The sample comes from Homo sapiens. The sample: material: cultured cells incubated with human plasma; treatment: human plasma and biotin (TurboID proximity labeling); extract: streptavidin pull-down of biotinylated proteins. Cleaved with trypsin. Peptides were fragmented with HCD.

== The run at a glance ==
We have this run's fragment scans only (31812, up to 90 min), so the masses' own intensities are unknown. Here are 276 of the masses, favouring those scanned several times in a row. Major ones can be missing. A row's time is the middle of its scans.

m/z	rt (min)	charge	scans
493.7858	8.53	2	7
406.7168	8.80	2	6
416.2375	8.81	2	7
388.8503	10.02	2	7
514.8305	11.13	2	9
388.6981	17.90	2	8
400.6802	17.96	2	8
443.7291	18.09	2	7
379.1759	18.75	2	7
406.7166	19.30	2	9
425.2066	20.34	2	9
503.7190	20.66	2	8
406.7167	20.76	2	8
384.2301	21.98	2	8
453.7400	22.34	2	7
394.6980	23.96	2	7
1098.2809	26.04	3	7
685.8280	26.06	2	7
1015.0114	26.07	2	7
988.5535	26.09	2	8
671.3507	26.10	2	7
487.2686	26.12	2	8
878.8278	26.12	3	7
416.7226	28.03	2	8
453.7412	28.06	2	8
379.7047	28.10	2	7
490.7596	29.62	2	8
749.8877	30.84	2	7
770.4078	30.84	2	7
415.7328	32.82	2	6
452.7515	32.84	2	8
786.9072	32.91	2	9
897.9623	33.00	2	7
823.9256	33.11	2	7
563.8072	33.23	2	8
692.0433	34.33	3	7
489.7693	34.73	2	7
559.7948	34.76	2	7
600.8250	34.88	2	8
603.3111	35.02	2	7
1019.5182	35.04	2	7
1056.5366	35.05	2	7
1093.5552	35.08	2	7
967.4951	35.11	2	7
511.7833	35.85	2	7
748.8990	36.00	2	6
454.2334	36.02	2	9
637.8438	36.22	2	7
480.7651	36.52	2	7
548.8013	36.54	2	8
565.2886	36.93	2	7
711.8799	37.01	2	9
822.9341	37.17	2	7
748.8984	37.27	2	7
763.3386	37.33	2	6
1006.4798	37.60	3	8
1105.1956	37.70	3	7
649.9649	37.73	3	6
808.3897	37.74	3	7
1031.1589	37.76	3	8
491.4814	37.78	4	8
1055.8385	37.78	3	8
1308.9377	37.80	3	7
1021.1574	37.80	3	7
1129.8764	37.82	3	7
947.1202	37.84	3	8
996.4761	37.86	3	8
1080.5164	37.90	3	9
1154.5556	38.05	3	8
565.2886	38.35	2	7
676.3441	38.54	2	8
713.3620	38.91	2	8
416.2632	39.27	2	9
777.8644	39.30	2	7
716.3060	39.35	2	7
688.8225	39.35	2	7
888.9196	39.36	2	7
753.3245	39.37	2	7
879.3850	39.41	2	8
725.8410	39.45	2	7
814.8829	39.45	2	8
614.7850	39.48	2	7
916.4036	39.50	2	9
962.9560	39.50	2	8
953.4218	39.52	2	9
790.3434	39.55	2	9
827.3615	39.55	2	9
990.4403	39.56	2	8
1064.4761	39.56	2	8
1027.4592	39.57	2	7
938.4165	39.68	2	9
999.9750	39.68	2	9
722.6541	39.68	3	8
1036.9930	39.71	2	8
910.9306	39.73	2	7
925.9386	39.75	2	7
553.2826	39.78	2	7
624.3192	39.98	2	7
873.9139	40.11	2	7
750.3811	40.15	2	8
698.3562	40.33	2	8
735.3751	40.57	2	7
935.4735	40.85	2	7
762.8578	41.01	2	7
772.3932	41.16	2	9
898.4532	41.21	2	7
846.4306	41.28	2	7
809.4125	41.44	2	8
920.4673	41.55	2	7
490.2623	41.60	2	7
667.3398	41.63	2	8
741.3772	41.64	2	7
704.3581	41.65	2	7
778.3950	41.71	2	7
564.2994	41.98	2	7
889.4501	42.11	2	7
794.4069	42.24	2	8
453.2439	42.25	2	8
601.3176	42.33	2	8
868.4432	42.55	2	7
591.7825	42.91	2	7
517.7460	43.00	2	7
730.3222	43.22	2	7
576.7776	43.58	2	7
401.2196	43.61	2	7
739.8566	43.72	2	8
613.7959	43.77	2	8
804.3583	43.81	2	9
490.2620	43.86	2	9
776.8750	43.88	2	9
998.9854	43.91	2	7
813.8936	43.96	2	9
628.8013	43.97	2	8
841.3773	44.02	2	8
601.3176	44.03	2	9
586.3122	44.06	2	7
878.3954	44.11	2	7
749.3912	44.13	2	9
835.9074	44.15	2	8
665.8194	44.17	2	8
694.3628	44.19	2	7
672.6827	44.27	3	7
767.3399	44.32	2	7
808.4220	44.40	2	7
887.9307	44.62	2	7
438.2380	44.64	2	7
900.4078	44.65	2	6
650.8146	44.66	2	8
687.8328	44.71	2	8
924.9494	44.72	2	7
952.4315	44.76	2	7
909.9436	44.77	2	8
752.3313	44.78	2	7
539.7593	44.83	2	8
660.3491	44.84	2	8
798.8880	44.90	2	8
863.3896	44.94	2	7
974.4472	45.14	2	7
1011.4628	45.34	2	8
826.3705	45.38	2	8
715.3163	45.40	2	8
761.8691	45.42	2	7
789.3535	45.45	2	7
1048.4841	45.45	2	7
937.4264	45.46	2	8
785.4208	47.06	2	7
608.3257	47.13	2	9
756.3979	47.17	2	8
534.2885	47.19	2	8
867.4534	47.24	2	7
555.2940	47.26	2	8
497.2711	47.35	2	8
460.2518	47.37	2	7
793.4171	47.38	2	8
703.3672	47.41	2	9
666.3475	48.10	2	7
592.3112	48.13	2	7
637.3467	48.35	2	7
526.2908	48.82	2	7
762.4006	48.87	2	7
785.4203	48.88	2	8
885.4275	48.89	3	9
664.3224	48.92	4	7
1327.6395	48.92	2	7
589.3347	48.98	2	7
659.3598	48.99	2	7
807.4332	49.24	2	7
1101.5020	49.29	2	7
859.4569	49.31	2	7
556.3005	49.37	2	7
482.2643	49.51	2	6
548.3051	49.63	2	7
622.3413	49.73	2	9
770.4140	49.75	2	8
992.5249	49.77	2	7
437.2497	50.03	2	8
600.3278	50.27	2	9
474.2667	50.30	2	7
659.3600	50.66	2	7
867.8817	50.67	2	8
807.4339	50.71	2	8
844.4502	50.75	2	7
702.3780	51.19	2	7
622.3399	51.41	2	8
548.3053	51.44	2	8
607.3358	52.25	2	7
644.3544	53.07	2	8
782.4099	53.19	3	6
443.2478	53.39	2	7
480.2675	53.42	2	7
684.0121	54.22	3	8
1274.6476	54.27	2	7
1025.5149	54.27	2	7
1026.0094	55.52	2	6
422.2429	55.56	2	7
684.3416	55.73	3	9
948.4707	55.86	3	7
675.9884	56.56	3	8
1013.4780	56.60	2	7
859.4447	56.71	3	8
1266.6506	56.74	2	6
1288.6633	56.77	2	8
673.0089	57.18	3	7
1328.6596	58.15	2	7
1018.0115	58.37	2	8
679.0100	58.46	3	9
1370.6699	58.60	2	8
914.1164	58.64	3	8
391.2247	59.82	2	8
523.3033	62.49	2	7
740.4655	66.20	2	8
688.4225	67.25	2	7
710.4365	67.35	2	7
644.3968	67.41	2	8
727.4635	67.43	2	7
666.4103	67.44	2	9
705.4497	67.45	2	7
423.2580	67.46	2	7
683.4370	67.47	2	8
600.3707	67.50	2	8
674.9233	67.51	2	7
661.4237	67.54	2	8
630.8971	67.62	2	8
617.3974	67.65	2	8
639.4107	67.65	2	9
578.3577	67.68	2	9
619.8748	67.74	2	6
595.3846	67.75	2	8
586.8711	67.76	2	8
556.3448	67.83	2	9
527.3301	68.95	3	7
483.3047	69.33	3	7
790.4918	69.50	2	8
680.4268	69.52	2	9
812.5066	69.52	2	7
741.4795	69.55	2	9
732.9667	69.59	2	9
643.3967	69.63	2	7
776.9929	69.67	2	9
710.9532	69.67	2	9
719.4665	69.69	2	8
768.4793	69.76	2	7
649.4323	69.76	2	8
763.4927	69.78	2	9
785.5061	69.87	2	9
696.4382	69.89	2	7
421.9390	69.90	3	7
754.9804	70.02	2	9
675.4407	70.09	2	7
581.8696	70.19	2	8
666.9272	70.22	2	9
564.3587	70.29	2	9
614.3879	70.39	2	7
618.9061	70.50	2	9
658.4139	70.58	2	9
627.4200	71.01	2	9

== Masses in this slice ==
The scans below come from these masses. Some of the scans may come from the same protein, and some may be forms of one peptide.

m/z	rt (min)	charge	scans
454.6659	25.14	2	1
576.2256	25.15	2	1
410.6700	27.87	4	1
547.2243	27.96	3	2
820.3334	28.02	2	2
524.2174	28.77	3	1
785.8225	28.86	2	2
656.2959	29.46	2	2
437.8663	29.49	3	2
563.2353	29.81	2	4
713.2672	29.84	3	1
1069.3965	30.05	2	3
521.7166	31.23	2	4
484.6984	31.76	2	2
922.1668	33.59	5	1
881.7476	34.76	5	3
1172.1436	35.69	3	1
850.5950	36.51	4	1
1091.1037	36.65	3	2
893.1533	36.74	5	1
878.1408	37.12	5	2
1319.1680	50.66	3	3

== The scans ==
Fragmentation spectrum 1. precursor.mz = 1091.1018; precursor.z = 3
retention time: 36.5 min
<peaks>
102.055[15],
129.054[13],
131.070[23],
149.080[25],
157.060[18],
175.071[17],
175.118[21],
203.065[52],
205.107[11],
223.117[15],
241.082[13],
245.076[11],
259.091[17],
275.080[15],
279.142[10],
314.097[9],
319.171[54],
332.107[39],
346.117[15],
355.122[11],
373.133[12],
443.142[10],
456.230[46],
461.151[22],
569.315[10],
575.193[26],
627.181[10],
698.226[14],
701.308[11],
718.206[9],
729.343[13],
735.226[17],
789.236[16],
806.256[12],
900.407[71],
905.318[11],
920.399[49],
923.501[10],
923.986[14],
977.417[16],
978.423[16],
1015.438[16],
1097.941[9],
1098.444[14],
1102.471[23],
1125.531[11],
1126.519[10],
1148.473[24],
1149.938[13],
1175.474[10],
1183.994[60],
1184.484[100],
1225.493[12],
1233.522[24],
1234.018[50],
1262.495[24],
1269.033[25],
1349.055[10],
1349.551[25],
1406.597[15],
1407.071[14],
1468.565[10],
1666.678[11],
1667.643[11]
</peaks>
Ions assigned: imm E 102.055, a2 175.071, y1 175.118, b2 203.065, EE-18 internal 241.082, DE internal 245.076, EE internal 259.091, NC[Carbamidomethyl] internal 275.080, b3-18 314.097, y3 319.171, b3 332.107, NC[Carbamidomethyl]A internal 346.117, EEN-18 internal 355.122, EEN internal 373.133, b4-18 443.142, y4 456.230, b4 461.151, y5 569.315, b5 575.193, b6-17 718.206, y6 729.343, b6 735.226, b7-17 789.236, b7 806.256, y8 900.407, b8 905.318, y9 1015.438, y18^2+ 1097.941, y18^2+ iso1 1098.444, y10 1102.471, y19^2+ 1148.473, y20-17^2+ 1175.474, y20^2+ 1183.994, y21^2+ 1233.522, y21^2+ iso1 1234.018, y11 1262.495, y22^2+ 1269.033, y23^2+ 1349.055, y23^2+ iso1 1349.551, b25-17^2+ 1468.565, y14 1666.678
ID: SDEENC[Carbamidomethyl]AVATC[Carbamidomethyl]RPDEFQC[Carbamidomethyl]SDGNC[Carbamidomethyl]IHGSR [99%]
From: Low-density lipoprotein receptor (LDLR, P01130)

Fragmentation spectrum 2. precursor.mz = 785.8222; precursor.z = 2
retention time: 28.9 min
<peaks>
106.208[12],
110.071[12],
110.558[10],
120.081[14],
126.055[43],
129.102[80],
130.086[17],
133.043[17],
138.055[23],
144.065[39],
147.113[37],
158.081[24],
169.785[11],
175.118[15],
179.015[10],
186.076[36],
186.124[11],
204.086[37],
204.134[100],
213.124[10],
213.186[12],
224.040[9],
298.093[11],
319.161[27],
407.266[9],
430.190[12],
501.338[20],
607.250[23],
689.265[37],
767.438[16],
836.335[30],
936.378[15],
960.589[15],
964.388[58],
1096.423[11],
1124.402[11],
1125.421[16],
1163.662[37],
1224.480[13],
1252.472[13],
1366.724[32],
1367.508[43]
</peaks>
Ions assigned: imm F 120.081, y1-18 129.102, y1-17 130.086, a1 133.043, y1 147.113, y2-18 186.124, y2 204.134, y3 319.161, y4-17 430.190, y5 607.250, b5 689.265, b6 836.335, b7 964.388, a9 1224.480, b9 1252.472, b10 1367.508
ID: C[Carbamidomethyl]ERNEFQC[Carbamidomethyl]QDGK [99%]
From: Low-density lipoprotein receptor (LDLR, P01130)

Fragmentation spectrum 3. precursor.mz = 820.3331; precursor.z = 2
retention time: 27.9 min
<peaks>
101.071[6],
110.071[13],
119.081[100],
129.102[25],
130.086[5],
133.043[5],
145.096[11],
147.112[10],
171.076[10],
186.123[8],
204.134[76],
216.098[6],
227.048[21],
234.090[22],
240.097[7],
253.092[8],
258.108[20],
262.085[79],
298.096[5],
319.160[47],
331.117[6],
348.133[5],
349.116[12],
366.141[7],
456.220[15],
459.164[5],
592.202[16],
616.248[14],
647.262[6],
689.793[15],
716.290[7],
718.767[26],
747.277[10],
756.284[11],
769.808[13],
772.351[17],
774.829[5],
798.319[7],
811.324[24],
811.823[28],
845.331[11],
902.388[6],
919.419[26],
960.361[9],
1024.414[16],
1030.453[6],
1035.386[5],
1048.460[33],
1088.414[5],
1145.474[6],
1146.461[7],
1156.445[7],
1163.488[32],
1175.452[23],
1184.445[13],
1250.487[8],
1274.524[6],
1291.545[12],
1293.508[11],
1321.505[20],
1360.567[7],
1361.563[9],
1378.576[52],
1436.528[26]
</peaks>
Ions assigned: imm Q 101.071, imm H 110.071, y1-18 129.102, y1-17 130.086, imm C(cam) 133.043, y1 147.112, y2-18 186.123, y2 204.134, SQ internal 216.098, a2 234.090, HD internal 253.092, b2 262.085, C[Carbamidomethyl]H internal 298.096, y3 319.160, b3 349.116, y4 456.220, b4-18 459.164, b5 592.202, y5 616.248, y11^2+ 689.793, b11^2+ 718.767, b12^2+ 747.277, y12^2+ 769.808, y6 772.351, parent-18^2+ 811.324, parent-17^2+ 811.823, y7-17 902.388, y7 919.419, b8 1024.414, y8-18 1030.453, y8 1048.460, y9-18 1145.474, y9-17 1146.461, a9 1156.445, y9 1163.488, b9 1184.445, y10-17 1274.524, y10 1291.545, a10 1293.508, b10 1321.505, y11-18 1360.567, y11-18 iso1 1361.563, y11 1378.576, b11 1436.528
ID: TC[Carbamidomethyl]SQDEFRC[Carbamidomethyl]HDGK [99%]
From: Low-density lipoprotein receptor (LDLR, P01130)

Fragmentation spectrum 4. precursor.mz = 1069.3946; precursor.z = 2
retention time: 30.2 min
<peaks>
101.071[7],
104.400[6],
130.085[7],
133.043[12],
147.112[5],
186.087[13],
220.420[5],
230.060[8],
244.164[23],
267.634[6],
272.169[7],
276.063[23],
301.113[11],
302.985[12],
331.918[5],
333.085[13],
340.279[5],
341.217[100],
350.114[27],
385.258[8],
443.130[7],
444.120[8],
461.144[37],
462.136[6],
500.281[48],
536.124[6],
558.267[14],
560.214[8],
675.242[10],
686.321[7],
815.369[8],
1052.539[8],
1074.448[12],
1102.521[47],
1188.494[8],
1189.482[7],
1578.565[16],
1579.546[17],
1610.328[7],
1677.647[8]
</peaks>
Ions assigned: imm Q 101.071, y1-17 130.085, a1 133.043, y1 147.112, GQ internal 186.087, y2 244.164, b2 276.063, DGQ internal 301.113, b3 333.085, y3 341.217, b4-18 443.130, b4-17 444.120, b4 461.144, y5 558.267, b5 560.214, b6 675.242, y6 686.321, y7 815.369, y10 1074.448, y11 1188.494, y14 1578.565, y15 1677.647
ID: C[Carbamidomethyl]DGQVDC[Carbamidomethyl]DNGSDEQGC[Carbamidomethyl]PPK [99%]
From: Low-density lipoprotein receptor (LDLR, P01130)

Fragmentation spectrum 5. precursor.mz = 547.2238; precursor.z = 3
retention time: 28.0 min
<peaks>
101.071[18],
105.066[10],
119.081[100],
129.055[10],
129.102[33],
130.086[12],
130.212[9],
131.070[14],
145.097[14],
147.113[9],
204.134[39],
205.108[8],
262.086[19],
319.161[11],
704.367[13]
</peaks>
Same neutral mass as scan 3, at another charge and at about the same time. Recurring here: that scan's b2, y1, y2 and y3.
Ions assigned: imm Q 101.071, y1-18 129.102, y1-17 130.086, y1 147.113, y2 204.134, b2 262.086, y3 319.161
ID: TC[Carbamidomethyl]SQDEFRC[Carbamidomethyl]HDGK [90%]
From: Low-density lipoprotein receptor (LDLR, P01130)

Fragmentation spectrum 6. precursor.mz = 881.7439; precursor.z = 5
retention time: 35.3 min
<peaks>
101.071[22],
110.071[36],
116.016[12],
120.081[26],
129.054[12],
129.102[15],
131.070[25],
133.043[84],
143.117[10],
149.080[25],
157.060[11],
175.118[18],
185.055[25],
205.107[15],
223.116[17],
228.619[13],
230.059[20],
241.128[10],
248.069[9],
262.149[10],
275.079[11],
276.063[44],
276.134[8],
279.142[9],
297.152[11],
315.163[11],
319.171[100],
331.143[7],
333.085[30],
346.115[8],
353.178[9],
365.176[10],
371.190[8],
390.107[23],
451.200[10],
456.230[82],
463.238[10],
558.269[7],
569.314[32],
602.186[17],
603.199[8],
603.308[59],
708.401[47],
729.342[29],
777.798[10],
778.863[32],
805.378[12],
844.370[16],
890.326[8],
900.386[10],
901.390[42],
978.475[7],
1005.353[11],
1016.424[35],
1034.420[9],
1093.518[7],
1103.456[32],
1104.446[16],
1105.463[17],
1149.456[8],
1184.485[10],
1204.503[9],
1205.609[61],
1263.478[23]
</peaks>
Relative to scan 1, the neutral mass is about 1133.40 Da heavier. Shared peaks include scan 1's y1, y3, y4, y5 and y6.
Ions assigned: imm Q 101.071, imm H 110.071, imm F 120.081, a1 133.043, y1 175.118, y4^2+ 228.619, a2 248.069, y2 262.149, NC[Carbamidomethyl] internal 275.079, b2 276.063, FQ internal 276.134, y3 319.171, C[Carbamidomethyl]AV internal 331.143, b3 333.085, NC[Carbamidomethyl]A internal 346.115, y6^2+ 365.176, b4 390.107, y8^2+ 451.200, y4 456.230, y5 569.314, b6 602.186, y6 729.342, y7 844.370, y8 901.390, y9 1016.424, y10 1103.456, y20^2+ 1184.485, y11 1263.478
ID: C[Carbamidomethyl]DGGPDC[Carbamidomethyl]KDKSDEENC[Carbamidomethyl]AVATC[Carbamidomethyl]RPDEFQC[Carbamidomethyl]SDGN[Deamidated]C[Carbamidomethyl]IHGSR [90%]
From: Low-density lipoprotein receptor (LDLR, P01130)

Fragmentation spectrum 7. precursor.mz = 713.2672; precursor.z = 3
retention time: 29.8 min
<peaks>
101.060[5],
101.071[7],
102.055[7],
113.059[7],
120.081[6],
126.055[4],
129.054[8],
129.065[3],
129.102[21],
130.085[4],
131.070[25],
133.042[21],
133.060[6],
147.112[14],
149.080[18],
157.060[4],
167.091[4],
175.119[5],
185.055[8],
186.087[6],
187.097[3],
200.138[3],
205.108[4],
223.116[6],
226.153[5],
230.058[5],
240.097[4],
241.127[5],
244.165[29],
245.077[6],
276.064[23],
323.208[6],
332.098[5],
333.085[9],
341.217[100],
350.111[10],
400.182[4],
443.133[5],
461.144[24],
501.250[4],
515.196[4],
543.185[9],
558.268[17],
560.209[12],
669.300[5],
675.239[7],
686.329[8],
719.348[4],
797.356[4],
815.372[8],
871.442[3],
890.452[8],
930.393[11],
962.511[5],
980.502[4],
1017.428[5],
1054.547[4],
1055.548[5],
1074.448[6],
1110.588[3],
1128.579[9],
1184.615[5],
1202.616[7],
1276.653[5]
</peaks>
Same neutral mass as scan 4, in a different charge state and at about the same time. Shared peaks include scan 4's b6, y1, y2, y3, y5, y6, y7 and y10.
Ions assigned: imm Q 101.071, imm E 102.055, y1-18 129.102, y1-17 130.085, a1 133.042, y1 147.112, GQ internal 186.087, y2-18 226.153, y2 244.165, DE internal 245.077, b2 276.064, y3-18 323.208, b3 333.085, y3 341.217, DGQV internal 400.182, b4-18 443.133, b4 461.144, y4 501.250, b5-17 543.185, y5 558.268, b5 560.209, y6-17 669.300, b6 675.239, y6 686.329, y7-18 797.356, y7 815.372, y8 930.393, y9 1017.428, y10 1074.448
ID: C[Carbamidomethyl]DGQVDC[Carbamidomethyl]DNGSDEQGC[Carbamidomethyl]PPK [99%]
From: Low-density lipoprotein receptor (LDLR, P01130)

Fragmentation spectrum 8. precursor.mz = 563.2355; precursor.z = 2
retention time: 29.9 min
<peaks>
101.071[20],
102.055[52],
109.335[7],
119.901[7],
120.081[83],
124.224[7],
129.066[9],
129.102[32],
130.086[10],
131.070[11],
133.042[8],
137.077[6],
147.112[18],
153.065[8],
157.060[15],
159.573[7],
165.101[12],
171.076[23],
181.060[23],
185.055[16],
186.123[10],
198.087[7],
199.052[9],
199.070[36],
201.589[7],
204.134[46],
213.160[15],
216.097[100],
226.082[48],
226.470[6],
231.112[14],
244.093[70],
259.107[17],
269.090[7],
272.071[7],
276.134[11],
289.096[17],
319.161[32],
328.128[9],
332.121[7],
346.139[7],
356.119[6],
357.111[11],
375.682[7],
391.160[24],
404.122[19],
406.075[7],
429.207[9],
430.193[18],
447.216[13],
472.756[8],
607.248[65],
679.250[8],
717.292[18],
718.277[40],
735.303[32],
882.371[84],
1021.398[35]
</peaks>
Relative to scan 2, this peptide measures about 445.17 Da lighter. Shared peaks include scan 2's y1, y2, y3 and y5. Moved by the same mass: scan 2's b5 to 244.093 (b2 here), b6 to 391.160 (b3 here).
Ions assigned: imm Q 101.071, imm E 102.055, imm F 120.081, y1-18 129.102, y1-17 130.086, imm C(cam) 133.042, y1 147.112, y2-18 186.123, y2 204.134, a2 216.097, b2-18 226.082, b2 244.093, FQ internal 276.134, QC[Carbamidomethyl] internal 289.096, y3 319.161, b3 391.160, C[Carbamidomethyl]QD internal 404.122, y4-18 429.207, y4-17 430.193, y4 447.216, y5 607.248, b5 679.250, y6-18 717.292, y6-17 718.277, y6 735.303, y7 882.371
ID: NEFQC[Carbamidomethyl]QDGK [99%]
From: Low-density lipoprotein receptor (LDLR, P01130)

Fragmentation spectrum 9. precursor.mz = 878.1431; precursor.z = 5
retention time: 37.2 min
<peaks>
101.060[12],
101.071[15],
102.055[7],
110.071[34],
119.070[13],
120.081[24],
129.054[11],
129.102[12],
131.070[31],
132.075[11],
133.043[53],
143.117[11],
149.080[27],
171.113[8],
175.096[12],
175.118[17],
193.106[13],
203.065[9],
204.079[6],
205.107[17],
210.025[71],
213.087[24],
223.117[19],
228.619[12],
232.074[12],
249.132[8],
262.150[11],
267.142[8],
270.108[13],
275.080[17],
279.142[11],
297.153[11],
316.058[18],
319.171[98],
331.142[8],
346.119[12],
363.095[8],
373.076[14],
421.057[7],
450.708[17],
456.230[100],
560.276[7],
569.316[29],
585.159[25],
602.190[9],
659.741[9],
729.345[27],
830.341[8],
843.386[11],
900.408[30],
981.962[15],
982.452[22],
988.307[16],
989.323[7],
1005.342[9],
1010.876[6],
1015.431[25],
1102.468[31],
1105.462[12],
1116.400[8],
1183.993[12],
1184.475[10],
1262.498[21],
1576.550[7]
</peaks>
Against scan 6, this peptide measures about 18.00 Da lighter. Shared peaks include that scan's y1, y2, y3, y4, y4^2+, y5 and y6.
Ions assigned: imm Q 101.071, imm E 102.055, imm H 110.071, imm F 120.081, imm C(cam) 133.043, AV-28 internal 143.117, AV internal 171.113, y1 175.118, SD internal 203.065, C[Carbamidomethyl]A-28 internal 204.079, PD internal 213.087, y4^2+ 228.619, C[Carbamidomethyl]A internal 232.074, y2 262.150, GPD internal 270.108, NC[Carbamidomethyl] internal 275.080, b3 316.058, y3 319.171, C[Carbamidomethyl]AV internal 331.142, NC[Carbamidomethyl]A internal 346.119, C[Carbamidomethyl]SD internal 363.095, b4 373.076, y8^2+ 450.708, y4 456.230, y5 569.316, b6 585.159, b12^2+ 659.741, y6 729.345, y7 843.386, y8 900.408, b9 988.307, b18^2+ 1010.876, y9 1015.431, y10 1102.468, b10 1116.400, y20^2+ 1183.993, y11 1262.498, b14 1576.550
ID: C[Pyro-carbamidomethyl]DGGPDC[Carbamidomethyl]KDKSDEENC[Carbamidomethyl]AVATC[Carbamidomethyl]RPDEFQC[Carbamidomethyl]SDGNC[Carbamidomethyl]IHGSR [70%]
From: Low-density lipoprotein receptor (LDLR, P01130), if the peptide is right

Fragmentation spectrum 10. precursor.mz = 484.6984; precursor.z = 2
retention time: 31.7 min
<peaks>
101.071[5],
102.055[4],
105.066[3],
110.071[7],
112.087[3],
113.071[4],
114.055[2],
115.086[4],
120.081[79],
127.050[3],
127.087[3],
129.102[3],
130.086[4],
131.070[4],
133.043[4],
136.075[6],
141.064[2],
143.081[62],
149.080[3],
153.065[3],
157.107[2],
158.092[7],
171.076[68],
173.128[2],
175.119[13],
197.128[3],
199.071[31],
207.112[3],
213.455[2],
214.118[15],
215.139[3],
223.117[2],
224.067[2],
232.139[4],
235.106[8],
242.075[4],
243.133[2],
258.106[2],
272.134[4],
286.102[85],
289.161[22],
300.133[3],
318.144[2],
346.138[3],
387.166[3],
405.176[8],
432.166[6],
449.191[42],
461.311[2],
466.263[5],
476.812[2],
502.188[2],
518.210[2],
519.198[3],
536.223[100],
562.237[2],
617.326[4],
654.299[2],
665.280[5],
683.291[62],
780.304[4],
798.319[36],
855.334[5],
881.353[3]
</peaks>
Ions assigned: imm R-17 112.087, b1 114.055, imm F 120.081, imm C(cam) 133.043, a2 143.081, b2-18 153.065, y1-18 157.107, y1-17 158.092, b2 171.076, y1 175.119, FS-28 internal 207.112, y2 232.139, FS internal 235.106, a3 258.106, y3-17 272.134, b3 286.102, y3 289.161, y4-17 432.166, y4 449.191, b5-18 502.188, y5-18 518.210, y5-17 519.198, y5 536.223, y6-18 665.280, y6 683.291, y7-18 780.304, y7 798.319, y8 855.334
ID: [Delta:H(2)C(2)]-SGDFSC[Carbamidomethyl]GGR [85%]
From: Low-density lipoprotein receptor (LDLR, P01130)

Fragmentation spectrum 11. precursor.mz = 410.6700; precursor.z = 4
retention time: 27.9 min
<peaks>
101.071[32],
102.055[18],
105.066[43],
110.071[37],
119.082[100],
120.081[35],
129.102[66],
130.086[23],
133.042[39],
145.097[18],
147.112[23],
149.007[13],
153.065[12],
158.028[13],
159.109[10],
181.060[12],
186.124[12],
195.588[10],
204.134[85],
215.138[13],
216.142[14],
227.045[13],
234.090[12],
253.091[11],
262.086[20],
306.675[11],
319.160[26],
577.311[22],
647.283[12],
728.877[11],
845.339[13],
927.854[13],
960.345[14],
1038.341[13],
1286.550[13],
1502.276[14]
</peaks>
Same neutral mass as scan 3, in a different charge state and at about the same time. Shared peaks include that scan's b2, y1, y2 and y3.
Ions assigned: imm Q 101.071, imm E 102.055, imm H 110.071, imm F 120.081, y1-18 129.102, y1-17 130.086, imm C(cam) 133.042, y1 147.112, y2-18 186.124, y2 204.134, a2 234.090, b2 262.086, y3 319.160
ID: TC[Carbamidomethyl]SQDEFRC[Carbamidomethyl]HDGK [90%]
From: Low-density lipoprotein receptor (LDLR, P01130)

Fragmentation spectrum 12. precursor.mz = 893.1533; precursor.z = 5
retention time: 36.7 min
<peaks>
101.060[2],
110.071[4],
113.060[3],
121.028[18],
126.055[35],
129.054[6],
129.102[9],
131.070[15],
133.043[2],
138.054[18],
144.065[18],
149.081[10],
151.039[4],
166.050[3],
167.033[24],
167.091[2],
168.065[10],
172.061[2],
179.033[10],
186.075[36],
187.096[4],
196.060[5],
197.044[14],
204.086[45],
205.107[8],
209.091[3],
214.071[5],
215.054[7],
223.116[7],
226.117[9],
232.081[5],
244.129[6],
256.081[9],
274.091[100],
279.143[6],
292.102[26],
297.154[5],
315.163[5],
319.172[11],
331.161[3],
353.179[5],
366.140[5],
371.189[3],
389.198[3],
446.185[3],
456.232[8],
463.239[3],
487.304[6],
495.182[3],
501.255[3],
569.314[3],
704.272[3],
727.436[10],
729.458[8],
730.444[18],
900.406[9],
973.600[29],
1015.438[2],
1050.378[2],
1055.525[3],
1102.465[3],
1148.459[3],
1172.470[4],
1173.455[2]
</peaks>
Ions assigned: no assignments
ID: no reliable match

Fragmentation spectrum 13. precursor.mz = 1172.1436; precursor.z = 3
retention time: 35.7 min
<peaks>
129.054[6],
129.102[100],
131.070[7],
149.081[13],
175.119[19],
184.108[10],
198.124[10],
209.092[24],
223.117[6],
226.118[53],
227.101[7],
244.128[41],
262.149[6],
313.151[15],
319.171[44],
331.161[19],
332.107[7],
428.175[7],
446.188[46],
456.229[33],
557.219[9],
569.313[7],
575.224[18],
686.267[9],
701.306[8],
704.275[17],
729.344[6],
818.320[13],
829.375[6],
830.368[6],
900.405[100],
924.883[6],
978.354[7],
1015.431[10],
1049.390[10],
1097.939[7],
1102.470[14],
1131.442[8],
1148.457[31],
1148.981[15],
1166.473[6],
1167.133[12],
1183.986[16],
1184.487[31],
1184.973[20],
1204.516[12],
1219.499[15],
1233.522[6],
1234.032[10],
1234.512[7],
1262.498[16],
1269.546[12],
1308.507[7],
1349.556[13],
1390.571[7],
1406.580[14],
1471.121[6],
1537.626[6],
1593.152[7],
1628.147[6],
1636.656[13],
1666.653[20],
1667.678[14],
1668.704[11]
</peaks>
Against scan 1, this peptide measures about 243.13 Da heavier. The peaks in common include scan 1's y8, y9, y10, y11, y14, y18^2+, y20^2+ and y21^2+. Moved by the same mass: that scan's b2 to 446.188 (b4 here), b3 to 575.224 (b5 here), b4 to 704.275 (b6 here), b5 to 818.320 (b7 here), b6 to 978.354 (b8 here).
Ions assigned: y1 175.119, b2-18 226.118, b2-17 227.101, b2 244.128, y2 262.149, b3-18 313.151, y3 319.171, b3 331.161, SDE internal 332.107, b4-18 428.175, b4 446.188, y4 456.229, b5-18 557.219, y5 569.313, b5 575.224, b6-18 686.267, b6 704.275, y6 729.344, b7 818.320, y8 900.405, b16^2+ 924.883, b8 978.354, y9 1015.431, b9 1049.390, y18^2+ 1097.939, y10 1102.470, b10-17 1131.442, b10 1148.457, parent-17^3+ 1166.473, y20^2+ 1183.986, y20^2+ iso1 1184.487, b11 1219.499, y21^2+ 1233.522, y21^2+ iso1 1234.032, y11 1262.498, y12 1390.571, y13 1537.626, b14 1636.656, y14 1666.653
ID: DKSDEENC[Carbamidomethyl]AVATC[Carbamidomethyl]RPDEFQC[Carbamidomethyl]SDGNC[Carbamidomethyl]IHGSR [99%]
From: Low-density lipoprotein receptor (LDLR, P01130)

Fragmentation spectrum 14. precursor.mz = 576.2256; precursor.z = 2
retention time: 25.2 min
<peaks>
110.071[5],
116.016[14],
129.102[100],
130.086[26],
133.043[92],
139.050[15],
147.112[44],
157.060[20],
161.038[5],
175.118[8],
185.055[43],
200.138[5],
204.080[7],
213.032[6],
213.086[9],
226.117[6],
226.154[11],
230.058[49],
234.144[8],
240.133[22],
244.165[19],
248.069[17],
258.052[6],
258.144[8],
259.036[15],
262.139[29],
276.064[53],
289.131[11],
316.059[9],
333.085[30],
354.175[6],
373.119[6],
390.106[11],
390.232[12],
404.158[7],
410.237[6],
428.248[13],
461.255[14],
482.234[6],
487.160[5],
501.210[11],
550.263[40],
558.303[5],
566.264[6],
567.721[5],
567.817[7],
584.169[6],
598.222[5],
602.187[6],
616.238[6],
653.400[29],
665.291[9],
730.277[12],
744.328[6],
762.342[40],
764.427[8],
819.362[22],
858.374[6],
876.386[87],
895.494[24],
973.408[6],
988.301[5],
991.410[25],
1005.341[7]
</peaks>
Against scan 6, the neutral mass is about 3253.25 Da lighter. The peaks in common include that scan's b2, b3, b4 and b6.
Ions assigned: y1-18 129.102, y1-17 130.086, a1 133.043, y1 147.112, PD internal 213.086, a2 248.069, b2-18 258.052, y2 262.139, b2 276.064, C[Carbamidomethyl]K internal 289.131, b3 333.085, PDC[Carbamidomethyl] internal 373.119, b4 390.106, y3 390.232, DC[Carbamidomethyl]K internal 404.158, b5 487.160, PDC[Carbamidomethyl]K internal 501.210, y4 550.263, b6-18 584.169, b6 602.187, PDC[Carbamidomethyl]KD internal 616.238, y5 665.291, y6-18 744.328, y6 762.342, y7 819.362, y8-18 858.374, y8 876.386, y9-18 973.408, b9-17 988.301, y9 991.410, b9 1005.341
ID: C[Carbamidomethyl]DGGPDC[Carbamidomethyl]KDK [99%]
From: Low-density lipoprotein receptor (LDLR, P01130)

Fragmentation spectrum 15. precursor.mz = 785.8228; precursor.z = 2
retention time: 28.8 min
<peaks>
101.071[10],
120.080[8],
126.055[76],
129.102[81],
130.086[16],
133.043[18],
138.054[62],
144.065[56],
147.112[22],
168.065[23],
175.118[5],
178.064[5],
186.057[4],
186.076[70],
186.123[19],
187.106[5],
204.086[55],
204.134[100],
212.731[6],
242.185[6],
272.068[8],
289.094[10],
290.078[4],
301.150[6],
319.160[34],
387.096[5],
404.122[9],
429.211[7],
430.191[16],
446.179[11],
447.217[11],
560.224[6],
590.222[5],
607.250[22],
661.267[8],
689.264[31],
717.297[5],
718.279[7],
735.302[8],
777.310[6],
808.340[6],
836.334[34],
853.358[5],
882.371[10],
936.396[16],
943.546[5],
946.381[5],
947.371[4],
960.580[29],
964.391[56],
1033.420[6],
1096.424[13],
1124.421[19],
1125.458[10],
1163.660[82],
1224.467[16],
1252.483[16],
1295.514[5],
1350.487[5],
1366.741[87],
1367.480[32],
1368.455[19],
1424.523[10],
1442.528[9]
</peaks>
The same precursor as scan 2 and at about the same time. Shared peaks include scan 2's b5, b6, b7, b9, y1, y2, y3 and y5.
Ions assigned: imm Q 101.071, imm F 120.080, y1-18 129.102, y1-17 130.086, a1 133.043, y1 147.112, y2-18 186.123, y2-17 187.106, y2 204.134, b2-18 272.068, b2 290.078, y3-18 301.150, y3 319.160, C[Carbamidomethyl]QD internal 404.122, y4-18 429.211, y4-17 430.191, b3 446.179, y4 447.217, b4 560.224, y5-17 590.222, y5 607.250, a5 661.267, b5 689.264, y6-18 717.297, y6-17 718.279, y6 735.302, parent-17^2+ 777.310, a6 808.340, b6 836.334, y7 882.371, a7 936.396, b7-18 946.381, b7-17 947.371, b7 964.391, a8 1096.424, b8 1124.421, y9 1125.458, b9 1252.483, b10-17 1350.487, b11 1424.523
ID: C[Carbamidomethyl]ERNEFQC[Carbamidomethyl]QDGK [99%]
From: Low-density lipoprotein receptor (LDLR, P01130)

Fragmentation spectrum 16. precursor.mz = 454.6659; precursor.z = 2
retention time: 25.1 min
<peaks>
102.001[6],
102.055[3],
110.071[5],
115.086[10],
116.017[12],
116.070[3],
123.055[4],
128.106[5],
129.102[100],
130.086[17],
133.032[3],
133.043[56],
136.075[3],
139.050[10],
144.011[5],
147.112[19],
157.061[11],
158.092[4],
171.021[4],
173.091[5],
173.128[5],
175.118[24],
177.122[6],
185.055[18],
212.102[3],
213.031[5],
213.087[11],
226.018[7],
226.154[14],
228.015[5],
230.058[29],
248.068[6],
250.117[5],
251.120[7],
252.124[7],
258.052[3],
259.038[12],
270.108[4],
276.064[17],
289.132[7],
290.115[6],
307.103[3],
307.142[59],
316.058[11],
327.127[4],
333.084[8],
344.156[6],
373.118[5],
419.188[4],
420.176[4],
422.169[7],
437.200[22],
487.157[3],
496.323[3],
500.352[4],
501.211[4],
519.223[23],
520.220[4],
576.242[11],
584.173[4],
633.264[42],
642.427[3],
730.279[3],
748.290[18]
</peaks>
Against scan 14, the neutral mass is about 243.12 Da lighter. Shared peaks include scan 14's b2, b3, b5 and y1. Moved by the same mass: scan 14's y4 to 307.142 (y2 here), y5 to 422.169 (y3 here), y6 to 519.223 (y4 here), y7 to 576.242 (y5 here), y8 to 633.264 (y6 here).
Ions assigned: y1-18 129.102, y1-17 130.086, a1 133.043, y1 147.112, GGP internal 212.102, PD internal 213.087, a2 248.068, b2-18 258.052, GPD internal 270.108, b2 276.064, y2-18 289.132, y2-17 290.115, y2 307.142, DGGP internal 327.127, b3 333.084, PDC[Carbamidomethyl] internal 373.118, y3 422.169, b5 487.157, y4-18 501.211, y4 519.223, y5 576.242, b6-18 584.173, y6 633.264, y7-18 730.279, y7 748.290
ID: C[Carbamidomethyl]DGGPDC[Carbamidomethyl]K [99%]
From: Low-density lipoprotein receptor (LDLR, P01130)

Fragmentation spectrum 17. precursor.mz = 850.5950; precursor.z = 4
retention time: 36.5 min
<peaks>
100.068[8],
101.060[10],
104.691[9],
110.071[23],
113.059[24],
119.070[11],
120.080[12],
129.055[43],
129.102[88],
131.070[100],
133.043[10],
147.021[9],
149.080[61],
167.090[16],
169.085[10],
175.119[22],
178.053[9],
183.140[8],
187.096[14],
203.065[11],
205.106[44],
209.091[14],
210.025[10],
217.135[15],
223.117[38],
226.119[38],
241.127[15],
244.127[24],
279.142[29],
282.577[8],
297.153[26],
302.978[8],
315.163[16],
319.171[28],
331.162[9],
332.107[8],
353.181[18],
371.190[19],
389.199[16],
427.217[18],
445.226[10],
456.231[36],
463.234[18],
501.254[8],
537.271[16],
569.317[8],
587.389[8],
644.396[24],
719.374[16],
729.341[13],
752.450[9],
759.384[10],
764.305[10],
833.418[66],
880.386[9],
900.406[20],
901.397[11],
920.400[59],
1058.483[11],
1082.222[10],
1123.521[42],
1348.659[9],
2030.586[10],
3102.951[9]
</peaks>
Compared with scan 13, the neutral mass is about 115.06 Da lighter. Shared peaks include scan 13's y1, y3, y4, y5, y6 and y8.
Ions assigned: imm H 110.071, imm F 120.080, imm C(cam) 133.043, y1 175.119, y3 319.171, b3 331.162, y4 456.231, y5 569.317, y6 729.341, y8 900.406
ID: KSDEENC[Carbamidomethyl]AVATC[Carbamidomethyl]RPDEFQC[Carbamidomethyl]SDGNC[Carbamidomethyl]IHGSR [90%]
From: Low-density lipoprotein receptor (LDLR, P01130)

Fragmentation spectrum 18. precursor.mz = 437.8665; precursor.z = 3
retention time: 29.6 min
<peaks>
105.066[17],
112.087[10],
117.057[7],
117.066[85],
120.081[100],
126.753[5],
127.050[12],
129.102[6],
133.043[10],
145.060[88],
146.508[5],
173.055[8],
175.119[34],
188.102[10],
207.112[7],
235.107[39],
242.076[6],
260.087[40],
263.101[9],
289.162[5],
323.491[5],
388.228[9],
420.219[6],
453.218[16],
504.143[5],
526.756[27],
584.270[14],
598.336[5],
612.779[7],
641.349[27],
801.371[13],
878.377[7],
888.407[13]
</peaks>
Ions assigned: imm R-17 112.087, a2 117.066, imm F 120.081, b2-18 127.050, imm C(cam) 133.043, b2 145.060, GD internal 173.055, y1 175.119, FS-28 internal 207.112, FS internal 235.107, b3-18 242.076, b3 260.087, DF internal 263.101, y2 289.162, y3 388.228, y8^2+ 453.218, y9^2+ 526.756, y10^2+ 584.270, y11^2+ 612.779, y6-17 641.349, y7-17 801.371, y8-17 888.407
ID: SGDFSC[Carbamidomethyl]GGRVNR [99%]
From: Low-density lipoprotein receptor (LDLR, P01130)

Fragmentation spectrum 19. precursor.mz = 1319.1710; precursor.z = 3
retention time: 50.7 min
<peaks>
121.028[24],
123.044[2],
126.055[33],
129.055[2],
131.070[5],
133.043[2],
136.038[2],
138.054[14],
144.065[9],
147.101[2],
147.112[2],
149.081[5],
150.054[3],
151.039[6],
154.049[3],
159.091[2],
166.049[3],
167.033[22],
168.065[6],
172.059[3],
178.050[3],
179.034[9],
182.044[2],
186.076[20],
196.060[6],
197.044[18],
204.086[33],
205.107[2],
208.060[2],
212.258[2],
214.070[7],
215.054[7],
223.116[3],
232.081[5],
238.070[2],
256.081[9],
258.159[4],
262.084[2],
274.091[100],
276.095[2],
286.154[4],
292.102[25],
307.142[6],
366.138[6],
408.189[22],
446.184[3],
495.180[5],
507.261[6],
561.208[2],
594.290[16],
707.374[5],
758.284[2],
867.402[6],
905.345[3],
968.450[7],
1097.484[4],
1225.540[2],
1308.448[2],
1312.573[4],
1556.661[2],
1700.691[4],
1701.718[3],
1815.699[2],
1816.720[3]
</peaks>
Ions assigned: no assignments
ID: no peptide assigned

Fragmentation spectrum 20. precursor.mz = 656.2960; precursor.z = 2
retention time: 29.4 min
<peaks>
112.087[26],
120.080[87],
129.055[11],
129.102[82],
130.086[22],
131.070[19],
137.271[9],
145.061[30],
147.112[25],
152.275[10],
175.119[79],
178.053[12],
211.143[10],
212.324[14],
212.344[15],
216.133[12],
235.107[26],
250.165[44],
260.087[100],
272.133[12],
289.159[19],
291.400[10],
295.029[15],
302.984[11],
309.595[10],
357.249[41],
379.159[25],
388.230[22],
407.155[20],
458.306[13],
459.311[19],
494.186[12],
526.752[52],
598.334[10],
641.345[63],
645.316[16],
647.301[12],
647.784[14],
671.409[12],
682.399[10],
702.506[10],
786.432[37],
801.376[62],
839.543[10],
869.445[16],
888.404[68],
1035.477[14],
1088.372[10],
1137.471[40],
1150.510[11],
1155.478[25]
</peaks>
The same neutral mass as scan 18, in a different charge state and at about the same time. Shared peaks include that scan's b2, b3, y1, y2, y3 and y9^2+.
Ions assigned: imm R-17 112.087, imm F 120.080, b2 145.061, y1 175.119, FS internal 235.107, b3 260.087, y2-17 272.133, y2 289.159, a4 379.159, y3 388.230, b4 407.155, b5 494.186, y9^2+ 526.752, y6-17 641.345, parent-17^2+ 647.784, y7-17 801.376, y8-17 888.404, y9-17 1035.477, b11 1137.471, y10-17 1150.510
ID: SGDFSC[Carbamidomethyl]GGRVNR [99%]
From: Low-density lipoprotein receptor (LDLR, P01130)

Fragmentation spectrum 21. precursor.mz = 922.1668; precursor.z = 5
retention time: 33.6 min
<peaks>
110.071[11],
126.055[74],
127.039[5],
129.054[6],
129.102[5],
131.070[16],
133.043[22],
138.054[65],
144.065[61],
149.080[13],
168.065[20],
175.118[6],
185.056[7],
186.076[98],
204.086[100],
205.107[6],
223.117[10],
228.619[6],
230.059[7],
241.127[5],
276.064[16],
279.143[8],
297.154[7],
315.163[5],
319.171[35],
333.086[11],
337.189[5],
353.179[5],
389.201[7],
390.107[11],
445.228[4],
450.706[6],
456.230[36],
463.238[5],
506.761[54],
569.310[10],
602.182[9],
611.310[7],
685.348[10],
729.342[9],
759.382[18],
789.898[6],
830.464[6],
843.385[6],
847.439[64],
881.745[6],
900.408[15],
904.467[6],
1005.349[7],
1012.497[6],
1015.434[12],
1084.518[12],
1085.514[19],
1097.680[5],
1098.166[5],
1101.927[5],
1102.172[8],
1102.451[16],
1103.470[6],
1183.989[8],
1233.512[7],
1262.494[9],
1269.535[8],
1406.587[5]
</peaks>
Ions assigned: no assignments
ID: unknown

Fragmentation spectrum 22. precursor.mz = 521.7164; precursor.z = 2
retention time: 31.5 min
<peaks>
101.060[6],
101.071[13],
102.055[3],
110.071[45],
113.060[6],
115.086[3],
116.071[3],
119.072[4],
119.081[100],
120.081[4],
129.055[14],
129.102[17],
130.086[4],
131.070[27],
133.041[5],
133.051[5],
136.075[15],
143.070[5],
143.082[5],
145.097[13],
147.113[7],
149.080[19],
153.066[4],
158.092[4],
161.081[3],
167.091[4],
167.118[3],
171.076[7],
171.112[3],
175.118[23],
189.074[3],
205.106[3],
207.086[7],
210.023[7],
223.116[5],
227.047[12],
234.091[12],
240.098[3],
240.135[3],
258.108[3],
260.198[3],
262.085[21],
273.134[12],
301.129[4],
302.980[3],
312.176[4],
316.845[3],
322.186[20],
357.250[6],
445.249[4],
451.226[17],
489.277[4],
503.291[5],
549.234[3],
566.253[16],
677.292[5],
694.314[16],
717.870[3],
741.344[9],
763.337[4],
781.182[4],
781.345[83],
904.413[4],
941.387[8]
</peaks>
Against scan 3, this peptide measures about 597.23 Da lighter. Recurring here: scan 3's b2. Shifted by that mass: that scan's y6 to 175.118 (y1 here), y7 to 322.186 (y2 here), y8 to 451.226 (y3 here), y9 to 566.253 (y4 here), y10 to 694.314 (y5 here).
Ions assigned: imm Q 101.071, imm E 102.055, imm F 120.081, imm C(cam) 133.041, y1-17 158.092, y1 175.118, a2 234.091, b2 262.085, y2 322.186, y3 451.226, y4-17 549.234, y4 566.253, y5-17 677.292, y5 694.314, y6-18 763.337, y6 781.345
ID: TC[Carbamidomethyl]SQDEFR [99%]
From: Low-density lipoprotein receptor (LDLR, P01130)

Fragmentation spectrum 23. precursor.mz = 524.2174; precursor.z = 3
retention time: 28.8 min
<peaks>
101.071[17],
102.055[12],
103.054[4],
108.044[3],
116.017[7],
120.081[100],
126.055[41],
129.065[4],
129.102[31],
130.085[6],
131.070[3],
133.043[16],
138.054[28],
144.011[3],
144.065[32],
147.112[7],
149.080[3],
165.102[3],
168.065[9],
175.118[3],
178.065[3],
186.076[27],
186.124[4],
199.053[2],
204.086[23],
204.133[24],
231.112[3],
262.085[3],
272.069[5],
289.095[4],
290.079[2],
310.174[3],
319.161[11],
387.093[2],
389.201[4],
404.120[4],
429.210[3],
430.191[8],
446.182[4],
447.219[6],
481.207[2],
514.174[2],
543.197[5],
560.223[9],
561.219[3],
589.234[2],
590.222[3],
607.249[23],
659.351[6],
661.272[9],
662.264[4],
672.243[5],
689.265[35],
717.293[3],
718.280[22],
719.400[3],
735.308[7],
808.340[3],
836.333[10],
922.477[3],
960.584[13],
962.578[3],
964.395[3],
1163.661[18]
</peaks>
The same neutral mass as scan 2, at another charge and at about the same time. The peaks in common include scan 2's b5, b6, b7, y1, y2, y3 and y5.
Ions assigned: imm Q 101.071, imm E 102.055, imm F 120.081, y1-18 129.102, y1-17 130.085, a1 133.043, y1 147.112, y2-18 186.124, y2 204.133, a2 262.085, b2-18 272.069, QC[Carbamidomethyl] internal 289.095, b2 290.079, y3 319.161, C[Carbamidomethyl]QD internal 404.120, y4-18 429.210, y4-17 430.191, b3 446.182, y4 447.219, b4-17 543.197, b4 560.223, y5-18 589.234, y5-17 590.222, y5 607.249, a5 661.272, b5-17 672.243, b5 689.265, y6-18 717.293, y6-17 718.280, y6 735.308, a6 808.340, b6 836.333, b7 964.395
ID: C[Carbamidomethyl]ERNEFQC[Carbamidomethyl]QDGK [99%]
From: Low-density lipoprotein receptor (LDLR, P01130)

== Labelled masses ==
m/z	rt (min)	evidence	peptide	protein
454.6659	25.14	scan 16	C[Carbamidomethyl]DGGPDC[Carbamidomethyl]K	LDLR
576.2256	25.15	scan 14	C[Carbamidomethyl]DGGPDC[Carbamidomethyl]KDK	LDLR
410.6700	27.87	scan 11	TC[Carbamidomethyl]SQDEFRC[Carbamidomethyl]HDGK	LDLR
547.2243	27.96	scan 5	TC[Carbamidomethyl]SQDEFRC[Carbamidomethyl]HDGK	LDLR
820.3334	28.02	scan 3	TC[Carbamidomethyl]SQDEFRC[Carbamidomethyl]HDGK	LDLR
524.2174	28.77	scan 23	C[Carbamidomethyl]ERNEFQC[Carbamidomethyl]QDGK	LDLR
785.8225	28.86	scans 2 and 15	C[Carbamidomethyl]ERNEFQC[Carbamidomethyl]QDGK	LDLR
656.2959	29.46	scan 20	SGDFSC[Carbamidomethyl]GGRVNR	LDLR
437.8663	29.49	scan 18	SGDFSC[Carbamidomethyl]GGRVNR	LDLR
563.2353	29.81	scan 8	NEFQC[Carbamidomethyl]QDGK	LDLR
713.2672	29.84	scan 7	C[Carbamidomethyl]DGQVDC[Carbamidomethyl]DNGSDEQGC[Carbamidomethyl]PPK	LDLR
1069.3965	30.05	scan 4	C[Carbamidomethyl]DGQVDC[Carbamidomethyl]DNGSDEQGC[Carbamidomethyl]PPK	LDLR
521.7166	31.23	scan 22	TC[Carbamidomethyl]SQDEFR	LDLR
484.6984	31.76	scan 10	[Delta:H(2)C(2)]-SGDFSC[Carbamidomethyl]GGR	LDLR
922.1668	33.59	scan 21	not assigned	-
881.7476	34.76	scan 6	C[Carbamidomethyl]DGGPDC[Carbamidomethyl]KDKSDEENC[Carbamidomethyl]AVATC[Carbamidomethyl]RPDEFQC[Carbamidomethyl]SDGN[Deamidated]C[Carbamidomethyl]IHGSR	LDLR
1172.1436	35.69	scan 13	DKSDEENC[Carbamidomethyl]AVATC[Carbamidomethyl]RPDEFQC[Carbamidomethyl]SDGNC[Carbamidomethyl]IHGSR	LDLR
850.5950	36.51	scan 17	KSDEENC[Carbamidomethyl]AVATC[Carbamidomethyl]RPDEFQC[Carbamidomethyl]SDGNC[Carbamidomethyl]IHGSR	LDLR
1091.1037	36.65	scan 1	SDEENC[Carbamidomethyl]AVATC[Carbamidomethyl]RPDEFQC[Carbamidomethyl]SDGNC[Carbamidomethyl]IHGSR	LDLR
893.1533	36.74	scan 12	not assigned	-
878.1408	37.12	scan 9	C[Pyro-carbamidomethyl]DGGPDC[Carbamidomethyl]KDKSDEENC[Carbamidomethyl]AVATC[Carbamidomethyl]RPDEFQC[Carbamidomethyl]SDGNC[Carbamidomethyl]IHGSR (uncertain)	LDLR, if the peptide is right
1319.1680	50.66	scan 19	not assigned	-

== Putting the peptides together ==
- Scans 1, 2, 3, 4, 5, 6, 7, 8, 10, 11, 13, 14, 15, 16, 17, 18, 20, 22 and 23: 13 peptides of Low-density lipoprotein receptor (LDLR, P01130). These scans cover residues 27-38, 70-81, 89-120 and 216-253 of its 860 residues. Scan 9 may belong here too.